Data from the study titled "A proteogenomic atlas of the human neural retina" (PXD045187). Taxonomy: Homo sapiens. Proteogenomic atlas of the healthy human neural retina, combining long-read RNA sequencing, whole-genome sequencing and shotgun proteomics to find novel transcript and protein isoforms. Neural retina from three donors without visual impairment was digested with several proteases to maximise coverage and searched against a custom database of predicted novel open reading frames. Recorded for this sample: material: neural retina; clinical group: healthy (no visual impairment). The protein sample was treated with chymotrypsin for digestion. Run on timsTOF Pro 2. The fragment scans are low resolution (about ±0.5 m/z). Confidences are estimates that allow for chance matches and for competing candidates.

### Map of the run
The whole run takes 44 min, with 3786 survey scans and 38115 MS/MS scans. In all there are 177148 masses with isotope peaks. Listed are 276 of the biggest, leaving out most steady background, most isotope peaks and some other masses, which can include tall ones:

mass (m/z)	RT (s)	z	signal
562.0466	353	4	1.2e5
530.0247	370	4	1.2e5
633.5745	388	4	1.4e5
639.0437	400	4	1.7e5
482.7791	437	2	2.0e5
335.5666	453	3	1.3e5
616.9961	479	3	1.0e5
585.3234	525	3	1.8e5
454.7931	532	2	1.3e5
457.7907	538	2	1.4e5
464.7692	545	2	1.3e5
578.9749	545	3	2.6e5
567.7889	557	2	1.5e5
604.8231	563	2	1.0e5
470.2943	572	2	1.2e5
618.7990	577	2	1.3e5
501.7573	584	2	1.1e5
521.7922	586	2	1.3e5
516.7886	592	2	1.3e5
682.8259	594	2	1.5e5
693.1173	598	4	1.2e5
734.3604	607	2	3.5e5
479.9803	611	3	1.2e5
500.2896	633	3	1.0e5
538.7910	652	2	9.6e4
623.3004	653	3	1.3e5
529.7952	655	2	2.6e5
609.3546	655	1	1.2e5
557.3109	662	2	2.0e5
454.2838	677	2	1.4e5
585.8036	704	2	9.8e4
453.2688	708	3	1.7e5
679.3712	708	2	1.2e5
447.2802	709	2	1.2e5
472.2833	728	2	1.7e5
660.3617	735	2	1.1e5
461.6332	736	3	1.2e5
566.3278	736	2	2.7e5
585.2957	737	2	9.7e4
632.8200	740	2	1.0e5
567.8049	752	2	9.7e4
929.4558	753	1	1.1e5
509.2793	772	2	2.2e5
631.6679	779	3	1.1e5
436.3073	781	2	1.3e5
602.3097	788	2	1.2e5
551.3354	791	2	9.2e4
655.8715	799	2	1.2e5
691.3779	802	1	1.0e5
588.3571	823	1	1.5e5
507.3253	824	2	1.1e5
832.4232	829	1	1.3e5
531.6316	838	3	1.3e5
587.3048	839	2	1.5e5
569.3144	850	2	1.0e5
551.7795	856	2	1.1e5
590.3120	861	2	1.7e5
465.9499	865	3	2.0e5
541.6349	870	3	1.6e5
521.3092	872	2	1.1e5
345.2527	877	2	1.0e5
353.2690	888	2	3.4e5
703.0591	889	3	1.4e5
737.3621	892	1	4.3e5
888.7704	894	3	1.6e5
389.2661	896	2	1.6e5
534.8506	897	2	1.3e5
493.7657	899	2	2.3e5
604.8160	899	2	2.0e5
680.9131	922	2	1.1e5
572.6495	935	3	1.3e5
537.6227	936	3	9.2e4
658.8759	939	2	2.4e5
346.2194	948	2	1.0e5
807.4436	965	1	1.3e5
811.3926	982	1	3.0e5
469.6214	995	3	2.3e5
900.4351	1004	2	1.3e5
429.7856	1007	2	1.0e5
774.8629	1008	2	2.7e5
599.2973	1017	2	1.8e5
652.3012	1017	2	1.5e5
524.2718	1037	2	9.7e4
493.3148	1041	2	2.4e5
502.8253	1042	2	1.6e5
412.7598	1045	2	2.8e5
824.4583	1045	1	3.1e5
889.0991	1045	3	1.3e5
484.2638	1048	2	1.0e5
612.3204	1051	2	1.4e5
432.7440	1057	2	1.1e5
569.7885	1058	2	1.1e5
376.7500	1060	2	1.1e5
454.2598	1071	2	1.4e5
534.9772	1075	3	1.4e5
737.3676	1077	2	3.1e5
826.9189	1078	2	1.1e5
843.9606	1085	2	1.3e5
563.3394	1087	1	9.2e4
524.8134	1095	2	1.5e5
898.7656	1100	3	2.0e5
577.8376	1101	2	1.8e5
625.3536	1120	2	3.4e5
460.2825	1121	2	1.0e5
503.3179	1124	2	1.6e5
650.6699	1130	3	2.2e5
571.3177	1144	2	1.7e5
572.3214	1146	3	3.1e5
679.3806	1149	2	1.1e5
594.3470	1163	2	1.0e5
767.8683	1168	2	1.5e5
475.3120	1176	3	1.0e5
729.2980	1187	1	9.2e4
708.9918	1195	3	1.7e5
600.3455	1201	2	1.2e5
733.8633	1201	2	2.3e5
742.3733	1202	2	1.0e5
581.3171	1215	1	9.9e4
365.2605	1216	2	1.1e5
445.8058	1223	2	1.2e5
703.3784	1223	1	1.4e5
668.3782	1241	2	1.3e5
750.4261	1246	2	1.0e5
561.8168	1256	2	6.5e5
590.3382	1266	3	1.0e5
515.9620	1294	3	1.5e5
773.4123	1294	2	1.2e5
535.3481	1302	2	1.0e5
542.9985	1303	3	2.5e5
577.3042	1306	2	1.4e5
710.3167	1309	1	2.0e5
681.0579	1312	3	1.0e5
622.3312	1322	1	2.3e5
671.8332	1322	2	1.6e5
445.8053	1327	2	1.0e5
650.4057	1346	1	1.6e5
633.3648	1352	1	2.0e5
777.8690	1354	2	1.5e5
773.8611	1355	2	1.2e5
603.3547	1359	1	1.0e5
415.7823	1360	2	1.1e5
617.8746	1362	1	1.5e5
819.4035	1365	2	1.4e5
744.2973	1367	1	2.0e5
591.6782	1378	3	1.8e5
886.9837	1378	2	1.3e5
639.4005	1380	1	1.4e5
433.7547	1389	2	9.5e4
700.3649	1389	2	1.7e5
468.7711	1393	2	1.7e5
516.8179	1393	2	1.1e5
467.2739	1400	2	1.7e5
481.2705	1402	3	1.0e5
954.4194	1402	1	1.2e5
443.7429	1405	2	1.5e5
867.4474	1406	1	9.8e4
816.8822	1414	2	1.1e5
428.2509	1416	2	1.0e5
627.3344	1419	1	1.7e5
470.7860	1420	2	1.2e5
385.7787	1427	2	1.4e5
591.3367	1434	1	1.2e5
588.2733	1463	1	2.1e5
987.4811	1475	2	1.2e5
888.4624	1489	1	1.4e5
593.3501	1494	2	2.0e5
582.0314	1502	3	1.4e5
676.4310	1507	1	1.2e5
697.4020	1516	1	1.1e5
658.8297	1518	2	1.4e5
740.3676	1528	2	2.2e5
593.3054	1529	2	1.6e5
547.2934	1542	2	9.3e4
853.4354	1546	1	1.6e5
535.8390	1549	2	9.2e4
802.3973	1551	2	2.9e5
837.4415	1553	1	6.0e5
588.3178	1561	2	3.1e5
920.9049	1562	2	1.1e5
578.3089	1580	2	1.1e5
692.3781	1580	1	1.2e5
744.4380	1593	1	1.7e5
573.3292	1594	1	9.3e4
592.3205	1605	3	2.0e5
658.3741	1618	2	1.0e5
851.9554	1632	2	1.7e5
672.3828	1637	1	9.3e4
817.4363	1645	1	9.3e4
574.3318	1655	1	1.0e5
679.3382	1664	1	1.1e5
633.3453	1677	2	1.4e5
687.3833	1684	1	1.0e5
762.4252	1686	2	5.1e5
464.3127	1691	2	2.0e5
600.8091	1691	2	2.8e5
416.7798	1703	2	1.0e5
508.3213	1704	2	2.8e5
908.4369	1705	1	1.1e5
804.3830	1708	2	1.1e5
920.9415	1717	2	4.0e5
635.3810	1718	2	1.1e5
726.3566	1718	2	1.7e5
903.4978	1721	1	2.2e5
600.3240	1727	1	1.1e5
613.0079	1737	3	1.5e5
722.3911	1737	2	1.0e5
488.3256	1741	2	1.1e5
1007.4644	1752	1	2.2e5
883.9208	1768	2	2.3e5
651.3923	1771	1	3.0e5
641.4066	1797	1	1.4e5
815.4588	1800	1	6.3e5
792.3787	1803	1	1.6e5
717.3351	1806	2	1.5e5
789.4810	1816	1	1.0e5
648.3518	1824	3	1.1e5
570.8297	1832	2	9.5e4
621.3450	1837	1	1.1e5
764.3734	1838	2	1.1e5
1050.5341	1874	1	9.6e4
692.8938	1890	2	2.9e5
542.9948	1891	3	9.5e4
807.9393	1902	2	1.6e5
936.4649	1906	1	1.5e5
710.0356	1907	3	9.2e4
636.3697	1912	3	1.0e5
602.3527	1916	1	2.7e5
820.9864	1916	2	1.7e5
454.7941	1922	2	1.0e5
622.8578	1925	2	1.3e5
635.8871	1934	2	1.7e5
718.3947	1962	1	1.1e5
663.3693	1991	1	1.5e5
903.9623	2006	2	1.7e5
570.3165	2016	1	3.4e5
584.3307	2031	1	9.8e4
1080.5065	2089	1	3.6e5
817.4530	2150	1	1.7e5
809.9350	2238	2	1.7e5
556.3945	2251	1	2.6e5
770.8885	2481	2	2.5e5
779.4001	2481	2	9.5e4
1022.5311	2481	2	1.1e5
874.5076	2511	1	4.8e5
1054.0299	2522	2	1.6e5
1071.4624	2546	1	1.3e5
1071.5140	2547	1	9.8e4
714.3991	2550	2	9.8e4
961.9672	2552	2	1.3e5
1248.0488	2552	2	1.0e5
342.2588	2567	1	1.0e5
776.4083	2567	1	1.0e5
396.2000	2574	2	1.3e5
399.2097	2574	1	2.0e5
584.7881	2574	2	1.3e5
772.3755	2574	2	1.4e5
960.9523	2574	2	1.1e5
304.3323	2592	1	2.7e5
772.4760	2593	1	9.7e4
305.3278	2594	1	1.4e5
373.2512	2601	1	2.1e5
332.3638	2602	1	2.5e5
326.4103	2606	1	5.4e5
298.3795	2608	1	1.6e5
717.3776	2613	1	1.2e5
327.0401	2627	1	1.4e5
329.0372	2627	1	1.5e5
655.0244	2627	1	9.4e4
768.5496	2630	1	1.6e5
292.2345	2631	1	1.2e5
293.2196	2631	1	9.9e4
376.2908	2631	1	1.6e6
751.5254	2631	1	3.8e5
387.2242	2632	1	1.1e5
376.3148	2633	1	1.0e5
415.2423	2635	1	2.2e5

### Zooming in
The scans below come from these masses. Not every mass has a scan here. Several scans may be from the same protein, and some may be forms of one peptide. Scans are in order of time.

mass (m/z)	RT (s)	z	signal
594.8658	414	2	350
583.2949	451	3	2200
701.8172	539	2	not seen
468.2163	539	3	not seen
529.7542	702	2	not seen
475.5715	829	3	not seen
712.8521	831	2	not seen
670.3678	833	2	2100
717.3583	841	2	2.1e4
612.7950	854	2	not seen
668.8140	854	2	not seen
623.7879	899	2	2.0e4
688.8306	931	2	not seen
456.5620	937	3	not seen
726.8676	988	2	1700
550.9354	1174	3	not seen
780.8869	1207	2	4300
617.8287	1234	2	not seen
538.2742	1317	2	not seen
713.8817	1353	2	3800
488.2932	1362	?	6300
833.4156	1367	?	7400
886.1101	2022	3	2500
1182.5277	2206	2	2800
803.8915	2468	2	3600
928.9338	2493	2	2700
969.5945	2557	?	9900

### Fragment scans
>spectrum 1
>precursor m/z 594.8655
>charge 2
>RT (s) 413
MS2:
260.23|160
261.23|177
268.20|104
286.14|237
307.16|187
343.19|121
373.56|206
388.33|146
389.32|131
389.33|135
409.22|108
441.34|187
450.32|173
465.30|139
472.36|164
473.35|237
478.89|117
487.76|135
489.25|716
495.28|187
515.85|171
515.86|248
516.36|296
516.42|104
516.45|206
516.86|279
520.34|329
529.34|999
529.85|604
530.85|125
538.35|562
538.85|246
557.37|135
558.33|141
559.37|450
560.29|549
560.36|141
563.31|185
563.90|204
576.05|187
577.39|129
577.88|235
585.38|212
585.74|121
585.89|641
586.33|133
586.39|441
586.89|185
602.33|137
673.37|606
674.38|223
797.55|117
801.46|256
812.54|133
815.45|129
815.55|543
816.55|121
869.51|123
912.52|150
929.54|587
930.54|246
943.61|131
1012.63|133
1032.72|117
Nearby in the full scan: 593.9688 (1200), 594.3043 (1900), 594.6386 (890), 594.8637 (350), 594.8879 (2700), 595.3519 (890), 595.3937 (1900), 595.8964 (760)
Shortlist:
- ASSKDAIKKKL (0.99)
Annotation: 260.23 y2, 388.33 y3, 516.36 y4, 815.55 y7, 943.61 y8, 515.86 y9^2, 559.37 y10^2, 489.25 b5, 560.29 b6, 673.37 b7, 801.46 b8, 929.54 b9, 529.34 b10^2, 797.55 y7-H2O, 1012.63 y9-H2O, 912.52 b9-NH3, 585.89 precursor-H2O^2, 674.38 b7 iso1, 816.55 y7 iso1, 930.54 b9 iso1

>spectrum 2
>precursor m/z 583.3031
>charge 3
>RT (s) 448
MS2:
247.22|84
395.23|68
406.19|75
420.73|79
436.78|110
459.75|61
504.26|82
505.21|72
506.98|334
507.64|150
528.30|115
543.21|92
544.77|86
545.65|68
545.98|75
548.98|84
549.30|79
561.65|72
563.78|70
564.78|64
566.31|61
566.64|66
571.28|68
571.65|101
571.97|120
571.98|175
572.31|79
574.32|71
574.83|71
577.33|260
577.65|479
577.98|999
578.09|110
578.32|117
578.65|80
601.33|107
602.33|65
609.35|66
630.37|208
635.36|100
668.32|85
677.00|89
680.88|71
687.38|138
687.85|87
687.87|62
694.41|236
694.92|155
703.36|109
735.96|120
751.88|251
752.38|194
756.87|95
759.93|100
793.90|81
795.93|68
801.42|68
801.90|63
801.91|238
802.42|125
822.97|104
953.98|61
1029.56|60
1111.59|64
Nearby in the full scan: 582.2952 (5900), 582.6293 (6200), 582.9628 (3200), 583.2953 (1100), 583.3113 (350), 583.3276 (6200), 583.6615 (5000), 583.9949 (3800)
Shortlist:
- NDMKVRKSSTPEEVK (0.99)
Annotation: 504.26 y4, 601.33 y5, 395.23 y7^2, 630.37 y11^2, 420.73 y11^3, 694.41 y12^2, 759.93 y13^2, 506.98 y13^3, 436.78 b7^2, 574.32 b10^2, 687.38 b12^2, 751.88 b13^2, 801.42 b14^2, 571.98 y10-H2O^2, 571.28 b5-NH3, 1029.56 b9-NH3, 577.65 precursor-H2O^3

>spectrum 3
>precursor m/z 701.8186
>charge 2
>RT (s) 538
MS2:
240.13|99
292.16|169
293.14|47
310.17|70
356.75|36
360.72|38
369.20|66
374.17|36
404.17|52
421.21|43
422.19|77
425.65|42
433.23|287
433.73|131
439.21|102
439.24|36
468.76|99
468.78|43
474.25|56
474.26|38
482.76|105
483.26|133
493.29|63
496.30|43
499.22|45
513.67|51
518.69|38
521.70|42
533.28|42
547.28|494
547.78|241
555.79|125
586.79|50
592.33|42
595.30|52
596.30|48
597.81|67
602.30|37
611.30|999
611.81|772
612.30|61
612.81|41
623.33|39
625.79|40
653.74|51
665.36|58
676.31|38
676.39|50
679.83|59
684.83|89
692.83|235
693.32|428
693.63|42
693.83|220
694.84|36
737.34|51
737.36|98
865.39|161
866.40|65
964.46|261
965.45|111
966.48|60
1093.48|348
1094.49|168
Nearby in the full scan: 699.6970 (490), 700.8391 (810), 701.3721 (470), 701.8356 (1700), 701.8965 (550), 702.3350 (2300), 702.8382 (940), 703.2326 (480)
Shortlist:
- RAQHEDQVEQY (0.99)
Annotation: 310.17 y2, 439.21 y3, 493.29 b4, 737.36 b6, 865.39 b7, 433.23 b7^2, 964.46 b8, 482.76 b8^2, 1093.48 b9, 547.28 b9^2, 611.30 b10^2, 292.16 y2-H2O, 421.21 y3-H2O, 422.19 y3-NH3, 692.83 precursor-H2O^2, 866.40 b7 iso1, 965.45 b8 iso1, 1094.49 b9 iso1

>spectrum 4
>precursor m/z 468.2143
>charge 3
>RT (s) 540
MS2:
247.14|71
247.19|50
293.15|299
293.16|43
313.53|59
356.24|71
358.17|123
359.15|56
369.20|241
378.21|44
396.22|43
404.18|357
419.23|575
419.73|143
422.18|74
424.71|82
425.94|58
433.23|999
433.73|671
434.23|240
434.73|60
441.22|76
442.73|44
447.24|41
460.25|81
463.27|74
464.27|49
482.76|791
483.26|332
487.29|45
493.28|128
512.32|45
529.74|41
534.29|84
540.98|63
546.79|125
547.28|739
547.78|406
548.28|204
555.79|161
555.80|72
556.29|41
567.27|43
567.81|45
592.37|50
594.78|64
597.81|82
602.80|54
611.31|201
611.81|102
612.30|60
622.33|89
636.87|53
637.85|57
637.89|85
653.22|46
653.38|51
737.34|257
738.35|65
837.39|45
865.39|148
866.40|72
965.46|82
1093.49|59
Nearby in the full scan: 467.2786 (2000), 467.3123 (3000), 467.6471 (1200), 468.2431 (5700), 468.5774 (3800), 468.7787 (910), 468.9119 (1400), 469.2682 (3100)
The same neutral mass as scan 3, at another charge and at about the same time. The peaks in common include that scan's b4, b6, b7, b7^2, b8^2, b9, b9^2 and b10^2.
Shortlist:
- RAQHEDQVEQY (0.99)
Annotation: 356.24 b3, 493.28 b4, 622.33 b5, 737.34 b6, 369.20 b6^2, 865.39 b7, 433.23 b7^2, 482.76 b8^2, 1093.49 b9, 547.28 b9^2, 611.31 b10^2, 293.15 y2-NH3, 422.18 y3-NH3, 738.35 b6 iso1, 866.40 b7 iso1

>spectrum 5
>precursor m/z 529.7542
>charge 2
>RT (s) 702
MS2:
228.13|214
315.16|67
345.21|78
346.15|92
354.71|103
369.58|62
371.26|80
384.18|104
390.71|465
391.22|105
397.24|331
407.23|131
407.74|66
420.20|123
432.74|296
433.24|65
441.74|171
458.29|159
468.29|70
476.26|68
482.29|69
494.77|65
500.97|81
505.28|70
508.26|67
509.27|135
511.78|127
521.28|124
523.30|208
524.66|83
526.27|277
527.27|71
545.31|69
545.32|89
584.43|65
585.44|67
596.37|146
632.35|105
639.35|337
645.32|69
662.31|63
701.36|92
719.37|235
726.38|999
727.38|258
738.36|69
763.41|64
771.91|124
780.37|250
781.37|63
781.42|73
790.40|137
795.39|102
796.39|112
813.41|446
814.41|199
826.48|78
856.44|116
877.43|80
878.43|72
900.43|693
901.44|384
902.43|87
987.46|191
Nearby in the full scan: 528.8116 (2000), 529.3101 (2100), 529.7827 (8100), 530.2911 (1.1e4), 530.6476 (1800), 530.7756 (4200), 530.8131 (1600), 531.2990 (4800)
Shortlist:
- ASSSSLEKSY (0.99)
Annotation: 397.24 y3, 526.27 y4, 639.35 y5, 726.38 y6, 813.41 y7, 407.23 y7^2, 900.43 y8, 987.46 y9, 420.20 b5, 662.31 b7, 790.40 b8, 877.43 b9, 508.26 y4-H2O, 509.27 y4-NH3, 795.39 y7-H2O, 796.39 y7-NH3, 228.13 b3-H2O, 315.16 b4-H2O, 645.32 b7-NH3, 505.28 a6, 527.27 y4 iso1, 727.38 y6 iso1, 814.41 y7 iso1, 901.44 y8 iso1

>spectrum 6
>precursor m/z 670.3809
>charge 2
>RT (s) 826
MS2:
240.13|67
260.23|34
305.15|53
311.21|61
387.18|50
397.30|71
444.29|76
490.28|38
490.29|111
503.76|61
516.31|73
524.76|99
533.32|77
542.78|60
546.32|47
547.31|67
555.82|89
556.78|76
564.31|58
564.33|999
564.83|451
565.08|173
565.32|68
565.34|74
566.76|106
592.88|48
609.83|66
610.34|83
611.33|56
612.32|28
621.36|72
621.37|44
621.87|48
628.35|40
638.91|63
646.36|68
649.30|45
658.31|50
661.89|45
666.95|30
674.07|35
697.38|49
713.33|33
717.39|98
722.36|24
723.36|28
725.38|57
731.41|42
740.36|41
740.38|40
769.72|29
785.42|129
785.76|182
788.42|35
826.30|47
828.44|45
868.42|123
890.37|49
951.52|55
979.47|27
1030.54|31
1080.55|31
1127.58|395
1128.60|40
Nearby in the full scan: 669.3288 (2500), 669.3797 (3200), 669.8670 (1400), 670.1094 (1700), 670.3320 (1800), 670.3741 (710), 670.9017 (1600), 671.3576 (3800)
Shortlist:
- VIPKNAAEEQKL (0.90)
Annotation: 260.23 y2, 646.36 y5, 717.39 y6, 788.42 y7, 1030.54 y9, 1127.58 y10, 564.33 y10^2, 1080.55 b10, 628.35 y5-H2O, 1128.60 y10 iso1

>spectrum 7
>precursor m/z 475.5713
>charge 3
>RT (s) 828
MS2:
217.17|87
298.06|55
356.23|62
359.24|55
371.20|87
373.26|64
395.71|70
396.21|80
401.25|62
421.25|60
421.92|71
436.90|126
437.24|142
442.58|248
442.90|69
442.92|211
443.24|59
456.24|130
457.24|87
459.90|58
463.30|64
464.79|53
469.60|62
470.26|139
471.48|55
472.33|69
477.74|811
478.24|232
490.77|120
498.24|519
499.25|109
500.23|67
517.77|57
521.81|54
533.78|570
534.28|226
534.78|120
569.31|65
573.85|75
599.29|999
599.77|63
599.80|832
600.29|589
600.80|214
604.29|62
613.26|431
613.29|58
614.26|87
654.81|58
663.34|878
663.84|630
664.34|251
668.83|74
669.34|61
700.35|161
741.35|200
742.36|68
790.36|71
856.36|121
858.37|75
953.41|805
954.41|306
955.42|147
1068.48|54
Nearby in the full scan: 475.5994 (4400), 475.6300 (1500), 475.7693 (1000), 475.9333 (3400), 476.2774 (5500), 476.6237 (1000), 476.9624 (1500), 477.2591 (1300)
Shortlist:
- VKMLPDKDC[Carbamidomethyl]RY (0.99)
Annotation: 498.24 y3, 613.26 y4, 741.35 y5, 371.20 y5^2, 856.36 y6, 953.41 y7, 533.78 y8^2, 599.29 y9^2, 663.34 y10^2, 442.58 y10^3, 359.24 b3, 472.33 b4, 569.31 b5, 499.25 y3 iso1, 742.36 y5 iso1, 954.41 y7 iso1

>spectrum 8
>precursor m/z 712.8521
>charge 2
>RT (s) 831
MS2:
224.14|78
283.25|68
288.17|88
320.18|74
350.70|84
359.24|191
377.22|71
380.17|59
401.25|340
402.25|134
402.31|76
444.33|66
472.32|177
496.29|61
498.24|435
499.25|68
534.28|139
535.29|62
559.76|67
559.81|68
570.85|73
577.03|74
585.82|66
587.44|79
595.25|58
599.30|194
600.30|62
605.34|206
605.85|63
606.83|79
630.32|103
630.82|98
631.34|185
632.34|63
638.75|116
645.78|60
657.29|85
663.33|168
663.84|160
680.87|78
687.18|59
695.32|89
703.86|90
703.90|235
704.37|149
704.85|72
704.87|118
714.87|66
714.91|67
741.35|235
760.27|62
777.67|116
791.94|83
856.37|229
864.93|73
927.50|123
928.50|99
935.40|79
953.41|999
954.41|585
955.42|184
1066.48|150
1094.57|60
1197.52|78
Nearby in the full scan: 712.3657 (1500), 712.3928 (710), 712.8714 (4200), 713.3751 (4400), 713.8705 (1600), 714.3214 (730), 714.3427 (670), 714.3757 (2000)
Same neutral mass as scan 7, in a different charge state and at about the same time. Shared peaks include scan 7's b3, b4, y3, y5, y6, y7, y9^2 and y10^2.
Shortlist:
- VKMLPDKDC[Carbamidomethyl]RY (0.99)
Annotation: 498.24 y3, 741.35 y5, 856.37 y6, 953.41 y7, 1066.48 y8, 1197.52 y9, 599.30 y9^2, 663.33 y10^2, 359.24 b3, 472.32 b4, 927.50 b8, 320.18 y2-H2O, 595.25 y4-H2O, 935.40 y7-H2O, 444.33 a4, 703.90 precursor-H2O^2, 499.25 y3 iso1, 954.41 y7 iso1

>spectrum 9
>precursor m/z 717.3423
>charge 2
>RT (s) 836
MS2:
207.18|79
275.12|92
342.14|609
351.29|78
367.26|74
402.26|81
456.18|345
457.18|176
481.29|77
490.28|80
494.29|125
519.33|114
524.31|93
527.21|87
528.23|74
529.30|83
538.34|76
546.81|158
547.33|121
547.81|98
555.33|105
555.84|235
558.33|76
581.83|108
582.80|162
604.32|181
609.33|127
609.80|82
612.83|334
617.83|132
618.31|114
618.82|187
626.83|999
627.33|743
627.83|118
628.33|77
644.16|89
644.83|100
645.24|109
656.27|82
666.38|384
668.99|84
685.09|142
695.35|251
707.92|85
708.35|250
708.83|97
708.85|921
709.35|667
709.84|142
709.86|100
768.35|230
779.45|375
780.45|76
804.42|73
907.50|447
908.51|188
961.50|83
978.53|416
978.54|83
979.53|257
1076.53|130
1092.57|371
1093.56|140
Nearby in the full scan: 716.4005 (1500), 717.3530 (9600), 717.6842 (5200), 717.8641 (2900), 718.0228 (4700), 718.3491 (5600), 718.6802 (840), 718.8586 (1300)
Shortlist:
- TGIKHELQANC[Carbamidomethyl]Y (0.99)
Annotation: 342.14 y2, 456.18 y3, 527.21 y4, 768.35 y6, 581.83 y9^2, 666.38 b6, 779.45 b7, 907.50 b8, 978.53 b9, 1092.57 b10, 546.81 b10^2, 626.83 b11^2, 519.33 b5-H2O, 961.50 b9-NH3, 708.35 precursor-H2O^2, 780.45 b7 iso1, 908.51 b8 iso1, 1093.56 b10 iso1

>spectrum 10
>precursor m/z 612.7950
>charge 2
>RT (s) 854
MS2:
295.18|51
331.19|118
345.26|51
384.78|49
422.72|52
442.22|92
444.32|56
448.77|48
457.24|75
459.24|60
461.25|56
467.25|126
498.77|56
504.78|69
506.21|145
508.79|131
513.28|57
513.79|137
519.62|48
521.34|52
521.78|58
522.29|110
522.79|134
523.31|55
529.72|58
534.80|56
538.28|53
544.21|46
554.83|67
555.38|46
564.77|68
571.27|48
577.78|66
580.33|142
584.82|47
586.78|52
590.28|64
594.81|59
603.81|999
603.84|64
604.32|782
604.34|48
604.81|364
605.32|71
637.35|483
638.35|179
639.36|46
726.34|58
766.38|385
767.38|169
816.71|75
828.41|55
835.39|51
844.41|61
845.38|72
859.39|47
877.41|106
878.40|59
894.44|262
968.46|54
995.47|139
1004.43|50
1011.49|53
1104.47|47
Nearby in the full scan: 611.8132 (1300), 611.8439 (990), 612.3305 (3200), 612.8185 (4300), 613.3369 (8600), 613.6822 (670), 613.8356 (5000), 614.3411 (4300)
Shortlist:
- QTTQEGLREY (0.99)
Annotation: 467.25 y3, 580.33 y4, 637.35 y5, 766.38 y6, 894.44 y7, 995.47 y8, 331.19 b3, 459.24 b4, 522.29 b9^2, 877.41 y7-NH3, 442.22 b4-NH3, 571.27 b5-NH3, 603.81 precursor-H2O^2, 638.35 y5 iso1, 767.38 y6 iso1, 878.40 y7-NH3 iso1

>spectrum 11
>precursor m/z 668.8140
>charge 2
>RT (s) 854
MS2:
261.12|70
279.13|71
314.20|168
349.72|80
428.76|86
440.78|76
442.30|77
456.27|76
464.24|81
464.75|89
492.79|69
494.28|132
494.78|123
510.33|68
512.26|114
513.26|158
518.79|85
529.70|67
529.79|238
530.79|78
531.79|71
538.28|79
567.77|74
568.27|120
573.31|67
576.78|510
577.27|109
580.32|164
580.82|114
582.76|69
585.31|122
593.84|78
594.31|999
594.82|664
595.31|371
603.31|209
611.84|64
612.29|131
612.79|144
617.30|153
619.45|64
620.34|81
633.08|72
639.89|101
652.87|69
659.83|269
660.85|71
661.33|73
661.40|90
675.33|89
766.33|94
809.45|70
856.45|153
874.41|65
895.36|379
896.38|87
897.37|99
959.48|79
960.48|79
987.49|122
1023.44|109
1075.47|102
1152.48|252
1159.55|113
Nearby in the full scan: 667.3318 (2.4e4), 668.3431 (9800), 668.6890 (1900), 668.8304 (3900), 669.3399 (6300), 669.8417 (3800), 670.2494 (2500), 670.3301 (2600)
Shortlist:
- LAEKEREMAEM (0.99)
Annotation: 279.13 y2, 766.33 y6, 895.36 y7, 1023.44 y8, 512.26 y8^2, 1152.48 y9, 576.78 y9^2, 612.29 y10^2, 314.20 b3, 442.30 b4, 856.45 b7, 428.76 b7^2, 987.49 b8, 494.28 b8^2, 529.79 b9^2, 594.31 b10^2, 261.12 y2-H2O, 567.77 y9-H2O^2, 959.48 a8, 1159.55 a10, 659.83 precursor-H2O^2, 896.38 y7 iso1

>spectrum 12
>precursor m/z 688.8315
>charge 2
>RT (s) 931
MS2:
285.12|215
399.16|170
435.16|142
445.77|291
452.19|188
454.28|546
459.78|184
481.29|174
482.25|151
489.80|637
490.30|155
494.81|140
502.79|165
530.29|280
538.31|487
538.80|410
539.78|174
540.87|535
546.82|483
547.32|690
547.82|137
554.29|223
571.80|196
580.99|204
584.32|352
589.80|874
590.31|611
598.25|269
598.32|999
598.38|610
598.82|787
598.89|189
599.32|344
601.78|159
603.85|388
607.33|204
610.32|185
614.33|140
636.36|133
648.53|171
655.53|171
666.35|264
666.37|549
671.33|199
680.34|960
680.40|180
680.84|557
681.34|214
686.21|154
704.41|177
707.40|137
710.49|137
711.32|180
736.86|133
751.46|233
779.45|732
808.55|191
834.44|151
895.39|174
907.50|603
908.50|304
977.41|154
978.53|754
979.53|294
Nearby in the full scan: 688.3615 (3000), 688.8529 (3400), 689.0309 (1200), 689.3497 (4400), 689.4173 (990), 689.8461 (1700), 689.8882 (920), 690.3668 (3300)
Relative to scan 9, this peptide measures about 57.02 Da lighter. Recurring here: that scan's b6, b7, b8, b9 and b10^2. Moved by the same mass: scan 9's y2 to 285.12, y3 to 399.16, y6 to 711.32.
Shortlist:
- TGIKHELQANCY (0.99)
Annotation: 285.12 y2, 399.16 y3, 598.32 y5, 711.32 y6, 977.41 y8, 666.37 b6, 779.45 b7, 907.50 b8, 454.28 b8^2, 978.53 b9, 546.82 b10^2, 452.19 y4-H2O, 751.46 a7, 908.50 b8 iso1, 979.53 b9 iso1

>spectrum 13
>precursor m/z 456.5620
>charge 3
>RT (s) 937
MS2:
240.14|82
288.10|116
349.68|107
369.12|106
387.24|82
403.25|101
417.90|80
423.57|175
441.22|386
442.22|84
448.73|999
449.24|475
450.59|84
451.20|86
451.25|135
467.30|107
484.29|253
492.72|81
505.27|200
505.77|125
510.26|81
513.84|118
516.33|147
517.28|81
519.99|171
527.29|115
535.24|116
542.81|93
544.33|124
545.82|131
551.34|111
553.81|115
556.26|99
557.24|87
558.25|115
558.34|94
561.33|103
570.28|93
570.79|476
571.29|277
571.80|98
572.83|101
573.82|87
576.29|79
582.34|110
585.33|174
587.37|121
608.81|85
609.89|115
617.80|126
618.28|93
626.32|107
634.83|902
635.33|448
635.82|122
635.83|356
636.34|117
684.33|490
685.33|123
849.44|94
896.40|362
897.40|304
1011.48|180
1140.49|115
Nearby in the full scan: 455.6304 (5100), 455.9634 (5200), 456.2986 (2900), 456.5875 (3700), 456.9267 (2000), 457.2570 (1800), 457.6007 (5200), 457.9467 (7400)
Compared with scan 8, the neutral mass is about 57.03 Da lighter. Moved by the same mass, divided by the ion's charge: that scan's y3 to 441.22, y7 to 896.40, y9 to 1140.49, y9^2 to 570.79, y10^2 to 634.83.
Shortlist:
- VKMLPDKDCRY (0.99)
Annotation: 441.22 y3, 556.26 y4, 896.40 y7, 448.73 y7^2, 505.27 y8^2, 1140.49 y9, 570.79 y9^2, 634.83 y10^2, 684.33 y5 or b6, 450.59 precursor-H2O^3, 442.22 y3 iso1

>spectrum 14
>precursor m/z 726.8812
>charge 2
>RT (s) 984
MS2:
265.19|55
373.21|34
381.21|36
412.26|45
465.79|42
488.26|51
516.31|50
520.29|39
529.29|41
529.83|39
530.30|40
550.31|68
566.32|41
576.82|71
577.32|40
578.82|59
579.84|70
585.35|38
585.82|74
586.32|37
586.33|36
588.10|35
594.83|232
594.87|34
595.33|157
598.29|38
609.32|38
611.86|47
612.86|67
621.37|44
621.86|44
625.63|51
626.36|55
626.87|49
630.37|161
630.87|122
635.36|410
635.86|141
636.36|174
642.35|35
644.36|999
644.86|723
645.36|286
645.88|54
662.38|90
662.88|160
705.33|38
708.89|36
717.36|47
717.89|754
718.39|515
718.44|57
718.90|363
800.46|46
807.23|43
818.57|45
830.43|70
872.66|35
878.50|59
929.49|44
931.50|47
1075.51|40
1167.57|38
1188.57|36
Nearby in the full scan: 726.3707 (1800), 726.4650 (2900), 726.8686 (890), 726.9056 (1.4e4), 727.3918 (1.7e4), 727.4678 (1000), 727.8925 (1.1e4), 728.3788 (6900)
Shortlist:
- ETKESKKEDLVF (0.99)
Annotation: 265.19 y2, 878.50 y7, 662.38 y11^2, 488.26 b4, 1075.51 b9, 1188.57 b10, 594.83 b10^2, 644.36 b11^2, 717.89 precursor-H2O^2

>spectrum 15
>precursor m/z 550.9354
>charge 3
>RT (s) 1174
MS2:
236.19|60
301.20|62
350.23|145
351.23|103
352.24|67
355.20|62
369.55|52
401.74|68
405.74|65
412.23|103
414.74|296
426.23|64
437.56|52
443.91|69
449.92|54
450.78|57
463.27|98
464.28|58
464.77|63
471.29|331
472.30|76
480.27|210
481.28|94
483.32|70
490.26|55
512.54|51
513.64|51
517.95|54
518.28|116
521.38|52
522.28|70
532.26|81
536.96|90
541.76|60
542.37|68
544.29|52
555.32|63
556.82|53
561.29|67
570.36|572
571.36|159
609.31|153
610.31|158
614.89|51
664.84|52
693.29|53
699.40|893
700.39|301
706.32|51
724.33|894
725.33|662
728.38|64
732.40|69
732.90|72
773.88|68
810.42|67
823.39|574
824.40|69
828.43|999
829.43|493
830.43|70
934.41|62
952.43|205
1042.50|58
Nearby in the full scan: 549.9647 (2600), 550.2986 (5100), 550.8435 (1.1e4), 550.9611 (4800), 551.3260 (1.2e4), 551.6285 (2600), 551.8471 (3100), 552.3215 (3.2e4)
Shortlist:
- SGRVAVEEVDEEGKF (0.99)
Annotation: 351.23 y3, 480.27 y4, 609.31 y5, 724.33 y6, 823.39 y7, 412.23 y7^2, 952.43 y8, 301.20 b3, 471.29 b5, 236.19 b5^2, 570.36 b6, 699.40 b7, 350.23 b7^2, 828.43 b8, 414.74 b8^2, 1042.50 b10, 463.27 y4-NH3, 706.32 y6-H2O, 934.41 y8-H2O, 532.26 y9-H2O^2, 810.42 b8-H2O, 542.37 a6, 472.30 b5 iso1, 571.36 b6 iso1, 700.39 b7 iso1, 824.40 y7 iso1, 829.43 b8 iso1

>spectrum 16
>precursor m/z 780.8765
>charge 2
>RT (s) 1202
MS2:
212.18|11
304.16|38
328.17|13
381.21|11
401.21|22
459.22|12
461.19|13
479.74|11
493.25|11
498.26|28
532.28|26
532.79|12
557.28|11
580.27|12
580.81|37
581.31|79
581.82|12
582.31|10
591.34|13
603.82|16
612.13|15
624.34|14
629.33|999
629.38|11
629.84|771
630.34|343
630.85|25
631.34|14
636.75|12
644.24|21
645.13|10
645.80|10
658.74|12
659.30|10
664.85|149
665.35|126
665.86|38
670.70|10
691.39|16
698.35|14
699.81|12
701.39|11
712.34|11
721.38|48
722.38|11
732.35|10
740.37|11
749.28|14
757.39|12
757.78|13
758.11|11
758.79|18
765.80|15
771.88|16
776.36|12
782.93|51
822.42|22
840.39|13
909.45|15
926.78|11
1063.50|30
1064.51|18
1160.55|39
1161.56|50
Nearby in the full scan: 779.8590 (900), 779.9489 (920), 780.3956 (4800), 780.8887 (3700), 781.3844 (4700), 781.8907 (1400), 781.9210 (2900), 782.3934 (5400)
Shortlist:
- TMAPPPGSTPSRTGGF (0.99)
Annotation: 1063.50 y11, 532.28 y11^2, 1160.55 y12, 580.81 y12^2, 629.33 y13^2, 664.85 y14^2, 304.16 b3, 401.21 b4, 498.26 b5, 1064.51 y11 iso1

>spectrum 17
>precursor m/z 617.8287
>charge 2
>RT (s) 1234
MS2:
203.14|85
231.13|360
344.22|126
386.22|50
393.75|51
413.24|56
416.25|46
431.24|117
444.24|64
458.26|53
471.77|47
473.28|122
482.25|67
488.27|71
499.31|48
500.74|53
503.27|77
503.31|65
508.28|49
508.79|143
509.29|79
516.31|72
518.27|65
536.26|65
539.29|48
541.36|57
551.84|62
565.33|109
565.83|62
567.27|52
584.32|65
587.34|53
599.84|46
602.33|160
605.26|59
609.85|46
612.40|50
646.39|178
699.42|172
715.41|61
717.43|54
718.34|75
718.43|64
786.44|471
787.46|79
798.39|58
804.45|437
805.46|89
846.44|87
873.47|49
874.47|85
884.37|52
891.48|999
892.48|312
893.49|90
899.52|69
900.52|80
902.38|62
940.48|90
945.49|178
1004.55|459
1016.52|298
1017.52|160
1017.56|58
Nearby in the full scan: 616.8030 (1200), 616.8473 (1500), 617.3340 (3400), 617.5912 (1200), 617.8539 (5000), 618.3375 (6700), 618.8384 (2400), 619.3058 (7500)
Shortlist:
- SASPTVSSSSLVL (0.85)
- YRFYSSSLLV (0.15)
The fragments do not clearly separate these candidates.
Annotation, taking the likeliest candidate: 231.13 y2, 344.22 y3, 431.24 y4, 518.27 y5, 605.26 y6, 892.48 y9, 444.24 b5, 717.43 b8, 804.45 b9, 891.48 b10, 1004.55 b11, 413.24 y4-H2O, 587.34 y6-H2O, 874.47 y9-H2O, 699.42 b8-H2O, 786.44 b9-H2O, 873.47 b10-H2O, 416.25 a5, 602.33 a7, 787.46 b9-H2O iso1, 805.46 b9 iso1, 893.49 y9 iso1

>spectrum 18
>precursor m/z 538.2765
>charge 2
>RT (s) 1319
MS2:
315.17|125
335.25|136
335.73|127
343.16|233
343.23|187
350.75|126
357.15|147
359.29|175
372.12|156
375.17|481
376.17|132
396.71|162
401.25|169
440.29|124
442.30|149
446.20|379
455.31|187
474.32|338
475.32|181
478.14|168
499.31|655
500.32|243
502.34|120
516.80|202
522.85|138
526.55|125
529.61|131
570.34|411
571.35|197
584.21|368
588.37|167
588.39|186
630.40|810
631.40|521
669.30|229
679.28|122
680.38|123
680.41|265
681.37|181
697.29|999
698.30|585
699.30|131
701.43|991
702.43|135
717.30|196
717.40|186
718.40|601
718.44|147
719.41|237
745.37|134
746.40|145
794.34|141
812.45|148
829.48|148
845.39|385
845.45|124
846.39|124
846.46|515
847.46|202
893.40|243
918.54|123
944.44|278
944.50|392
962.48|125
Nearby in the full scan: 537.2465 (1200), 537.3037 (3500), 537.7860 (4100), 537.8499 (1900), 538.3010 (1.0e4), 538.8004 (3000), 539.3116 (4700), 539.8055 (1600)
Shortlist:
- MDQAGVDKVL (0.99)
Annotation: 359.29 y3, 474.32 y4, 630.40 y6, 701.43 y7, 829.48 y8, 944.50 y9, 375.17 b3, 446.20 b4, 717.30 b7, 845.39 b8, 812.45 y8-NH3, 357.15 b3-H2O, 376.17 b3 iso1, 702.43 y7 iso1

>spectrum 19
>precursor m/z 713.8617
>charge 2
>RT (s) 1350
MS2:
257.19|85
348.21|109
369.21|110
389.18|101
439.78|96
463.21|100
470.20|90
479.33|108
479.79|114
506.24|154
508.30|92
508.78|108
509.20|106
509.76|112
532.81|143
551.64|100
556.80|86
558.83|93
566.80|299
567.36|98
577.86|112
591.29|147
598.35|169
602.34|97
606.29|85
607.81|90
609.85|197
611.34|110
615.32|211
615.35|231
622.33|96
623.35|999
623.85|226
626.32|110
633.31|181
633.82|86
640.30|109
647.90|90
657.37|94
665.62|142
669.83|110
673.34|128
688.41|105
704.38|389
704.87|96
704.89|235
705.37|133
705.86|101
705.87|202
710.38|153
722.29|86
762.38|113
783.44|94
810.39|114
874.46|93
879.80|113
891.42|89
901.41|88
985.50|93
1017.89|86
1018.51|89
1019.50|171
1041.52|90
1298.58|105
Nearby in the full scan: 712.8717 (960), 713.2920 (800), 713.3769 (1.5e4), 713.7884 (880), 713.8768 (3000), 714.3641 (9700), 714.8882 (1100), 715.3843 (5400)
Shortlist:
- KEELDFQKNIY (0.99)
Annotation: 1298.58 y10, 615.35 b5, 762.38 b6, 1018.51 b8, 623.35 b10^2, 369.21 b3-H2O, 598.35 b5-NH3, 704.38 precursor-H2O^2

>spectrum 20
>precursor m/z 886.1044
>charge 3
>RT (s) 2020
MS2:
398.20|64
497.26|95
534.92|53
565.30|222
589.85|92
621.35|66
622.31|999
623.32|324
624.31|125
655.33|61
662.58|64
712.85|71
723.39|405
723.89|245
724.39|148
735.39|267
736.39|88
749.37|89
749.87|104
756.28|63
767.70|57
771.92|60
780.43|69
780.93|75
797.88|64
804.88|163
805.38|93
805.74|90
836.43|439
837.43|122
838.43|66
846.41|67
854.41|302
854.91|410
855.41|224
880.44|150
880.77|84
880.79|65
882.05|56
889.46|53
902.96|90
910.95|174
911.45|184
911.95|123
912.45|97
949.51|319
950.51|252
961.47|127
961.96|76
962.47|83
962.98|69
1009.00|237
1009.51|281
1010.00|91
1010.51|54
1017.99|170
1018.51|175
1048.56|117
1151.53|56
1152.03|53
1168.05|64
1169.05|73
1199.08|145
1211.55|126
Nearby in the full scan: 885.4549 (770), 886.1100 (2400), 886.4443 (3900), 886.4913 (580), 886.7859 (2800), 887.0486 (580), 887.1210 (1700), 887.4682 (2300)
Shortlist:
- SSSSLEKSYELPDGQVITIGNERF (0.90)
Annotation: 565.30 y4, 622.31 y5, 735.39 y6, 836.43 y7, 949.51 y8, 1048.56 y9, 723.39 y13^2, 1211.55 b11, 804.88 b15^2, 854.41 b16^2, 910.95 b17^2, 961.47 b18^2, 1018.51 b19^2, 1168.05 b22^2, 1009.00 b19-H2O^2, 880.44 precursor-H2O^3, 623.32 y5 iso1, 736.39 y6 iso1, 837.43 y7 iso1

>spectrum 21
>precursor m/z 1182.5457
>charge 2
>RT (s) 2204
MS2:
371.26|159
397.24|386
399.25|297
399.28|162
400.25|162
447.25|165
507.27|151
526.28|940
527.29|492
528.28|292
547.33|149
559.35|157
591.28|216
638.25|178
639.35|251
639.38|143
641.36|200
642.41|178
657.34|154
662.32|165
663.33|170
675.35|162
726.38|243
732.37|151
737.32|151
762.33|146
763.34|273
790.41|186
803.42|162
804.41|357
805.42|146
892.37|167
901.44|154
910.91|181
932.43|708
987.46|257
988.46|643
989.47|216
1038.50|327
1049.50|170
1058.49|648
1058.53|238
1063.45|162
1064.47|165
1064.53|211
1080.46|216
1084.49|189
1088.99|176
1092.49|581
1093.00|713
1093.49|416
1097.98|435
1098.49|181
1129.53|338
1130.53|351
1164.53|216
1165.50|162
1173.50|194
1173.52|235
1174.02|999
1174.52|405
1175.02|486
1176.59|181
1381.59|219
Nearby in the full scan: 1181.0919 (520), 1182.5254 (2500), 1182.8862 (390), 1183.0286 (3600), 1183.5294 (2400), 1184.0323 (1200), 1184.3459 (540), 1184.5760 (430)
Relative to scan 5, the neutral mass is about 1305.58 Da heavier. Shared peaks include that scan's y3, y4, y5, y6 and y9.
Shortlist:
- VALDFEQEMATAASSSSLEKSY (0.99)
Annotation: 397.24 y3, 526.28 y4, 639.35 y5, 726.38 y6, 987.46 y9, 1058.49 y10, 1129.53 y11, 1097.98 y20^2, 399.25 b4, 675.35 b6, 803.42 b7, 932.43 b8, 1063.45 b9, 657.34 b6-H2O, 371.26 a4, 1174.02 precursor-H2O^2, 1174.52 precursor-NH3^2

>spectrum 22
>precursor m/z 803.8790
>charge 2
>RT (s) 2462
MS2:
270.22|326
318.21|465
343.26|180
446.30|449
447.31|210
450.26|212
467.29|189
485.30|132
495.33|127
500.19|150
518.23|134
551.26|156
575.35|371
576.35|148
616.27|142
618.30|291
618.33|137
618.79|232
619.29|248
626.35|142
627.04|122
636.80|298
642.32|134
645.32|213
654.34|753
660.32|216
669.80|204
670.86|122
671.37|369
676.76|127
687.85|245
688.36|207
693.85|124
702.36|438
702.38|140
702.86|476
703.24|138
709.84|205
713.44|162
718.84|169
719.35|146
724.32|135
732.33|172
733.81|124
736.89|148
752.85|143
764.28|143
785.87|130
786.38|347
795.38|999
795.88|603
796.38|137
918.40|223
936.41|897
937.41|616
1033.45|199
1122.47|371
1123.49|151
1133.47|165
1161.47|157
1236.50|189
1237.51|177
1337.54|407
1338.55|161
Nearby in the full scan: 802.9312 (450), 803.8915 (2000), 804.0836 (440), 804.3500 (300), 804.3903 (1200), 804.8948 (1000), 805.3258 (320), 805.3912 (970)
Shortlist:
- GIVTNWDDMEKIW (0.99)
Annotation: 318.21 y2, 446.30 y3, 575.35 y4, 936.41 y7, 1122.47 y8, 1236.50 y9, 618.79 y9^2, 1337.54 y10, 718.84 y11^2, 270.22 b3, 485.30 b5, 671.37 b6, 786.38 b7, 1161.47 b10, 645.32 b11^2, 688.36 y5-H2O, 918.40 y7-H2O, 467.29 b5-H2O, 654.34 b6-NH3, 343.26 a4, 1133.47 a10, 576.35 y4 iso1, 937.41 y7 iso1, 1123.49 y8 iso1, 1237.51 y9 iso1, 1338.55 y10 iso1

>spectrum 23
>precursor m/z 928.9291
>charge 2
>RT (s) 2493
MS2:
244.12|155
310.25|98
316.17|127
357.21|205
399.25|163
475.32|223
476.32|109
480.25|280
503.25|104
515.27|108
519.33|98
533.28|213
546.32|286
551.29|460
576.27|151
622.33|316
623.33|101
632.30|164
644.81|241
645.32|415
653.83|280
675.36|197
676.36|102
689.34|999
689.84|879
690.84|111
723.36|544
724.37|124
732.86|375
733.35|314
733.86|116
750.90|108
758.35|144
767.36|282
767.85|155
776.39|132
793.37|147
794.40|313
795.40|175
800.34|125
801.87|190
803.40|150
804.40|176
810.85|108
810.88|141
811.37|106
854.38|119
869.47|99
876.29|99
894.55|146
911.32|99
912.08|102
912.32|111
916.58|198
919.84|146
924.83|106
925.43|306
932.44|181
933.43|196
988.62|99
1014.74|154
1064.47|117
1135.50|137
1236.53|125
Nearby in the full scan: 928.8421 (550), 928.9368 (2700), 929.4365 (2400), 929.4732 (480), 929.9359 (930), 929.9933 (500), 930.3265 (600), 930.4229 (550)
Against scan 21, the neutral mass is about 507.23 Da lighter. Shared peaks include scan 21's b4, b6, b7 and b8. Moved by the same mass: scan 21's y9 to 480.25 (y5 here), y10 to 551.29 (y6 here), y11 to 622.33 (y7 here).
Shortlist:
- VALDFEQEMATAASSSSL (0.99)
Annotation: 480.25 y5, 551.29 y6, 622.33 y7, 723.36 y8, 794.40 y9, 925.43 y10, 399.25 b4, 546.32 b5, 675.36 b6, 803.40 b7, 932.44 b8, 533.28 y6-H2O, 776.39 y9-H2O, 919.84 precursor-H2O^2, 623.33 y7 iso1, 676.36 b6 iso1, 724.37 y8 iso1, 795.40 y9 iso1

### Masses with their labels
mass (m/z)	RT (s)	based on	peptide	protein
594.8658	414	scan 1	ASSKDAIKKKL	CFL1
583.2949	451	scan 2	NDMKVRKSSTPEEVK	CFL1
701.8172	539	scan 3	RAQHEDQVEQY	LMNA
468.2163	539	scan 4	RAQHEDQVEQY	LMNA
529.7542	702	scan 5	ASSSSLEKSY	ACTB (or a close relative)
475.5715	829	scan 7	VKMLPDKDC[Carbamidomethyl]RY	CFL1
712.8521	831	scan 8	VKMLPDKDC[Carbamidomethyl]RY	CFL1
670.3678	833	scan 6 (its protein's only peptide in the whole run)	VIPKNAAEEQKL	PRKRIP1 (rests on one peptide)
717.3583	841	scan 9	TGIKHELQANC[Carbamidomethyl]Y	CFL1
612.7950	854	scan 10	QTTQEGLREY	MSI1
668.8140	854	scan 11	LAEKEREMAEM	LMNA
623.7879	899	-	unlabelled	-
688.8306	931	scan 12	TGIKHELQANCY	CFL1
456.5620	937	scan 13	VKMLPDKDCRY	CFL1
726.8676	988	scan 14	ETKESKKEDLVF	CFL1 (or a close relative)
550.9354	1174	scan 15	SGRVAVEEVDEEGKF	LMNA
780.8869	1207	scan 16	TMAPPPGSTPSRTGGF	MSI1
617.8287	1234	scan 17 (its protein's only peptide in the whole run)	SASPTVSSSSLVL	HNF1A (rests on one peptide)
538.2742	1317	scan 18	MDQAGVDKVL	MSI1
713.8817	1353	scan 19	KEELDFQKNIY	LMNA
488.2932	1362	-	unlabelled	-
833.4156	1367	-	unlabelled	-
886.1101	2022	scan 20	SSSSLEKSYELPDGQVITIGNERF	ACTB (or a close relative)
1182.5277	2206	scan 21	VALDFEQEMATAASSSSLEKSY	ACTB (or a close relative)
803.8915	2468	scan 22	GIVTNWDDMEKIW	ACTB (or a close relative)
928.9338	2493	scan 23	VALDFEQEMATAASSSSL	ACTB (or a close relative)
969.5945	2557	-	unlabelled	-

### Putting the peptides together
- Scans 1, 2, 7, 8, 9, 12, 13 and 14: 5 peptides of Cofilin-1 (CFL1, P23528). These scans cover residues 16-30, 72-82, 90-101 and 118-140 of its 166 residues. 1 of the peptides could also come from a close relative.
- Scans 3, 4, 11, 15 and 19: 4 peptides of Prelamin-A/C (LMNA, P02545). These scans cover residues 201-211, 249-259, 338-348 and 437-451 of its 664 residues.
- Scans 5, 20, 21, 22 and 23: 5 peptides of Actin, cytoplasmic 1 (ACTB, P60709). These scans cover residues 74-86 and 219-255 of its 375 residues. Each could also come from a close relative.
- Scans 10, 16 and 18: 3 peptides of RNA-binding protein Musashi homolog 1 (MSI1, O43347). These scans cover residues 30-39, 69-78 and 292-307 of its 362 residues.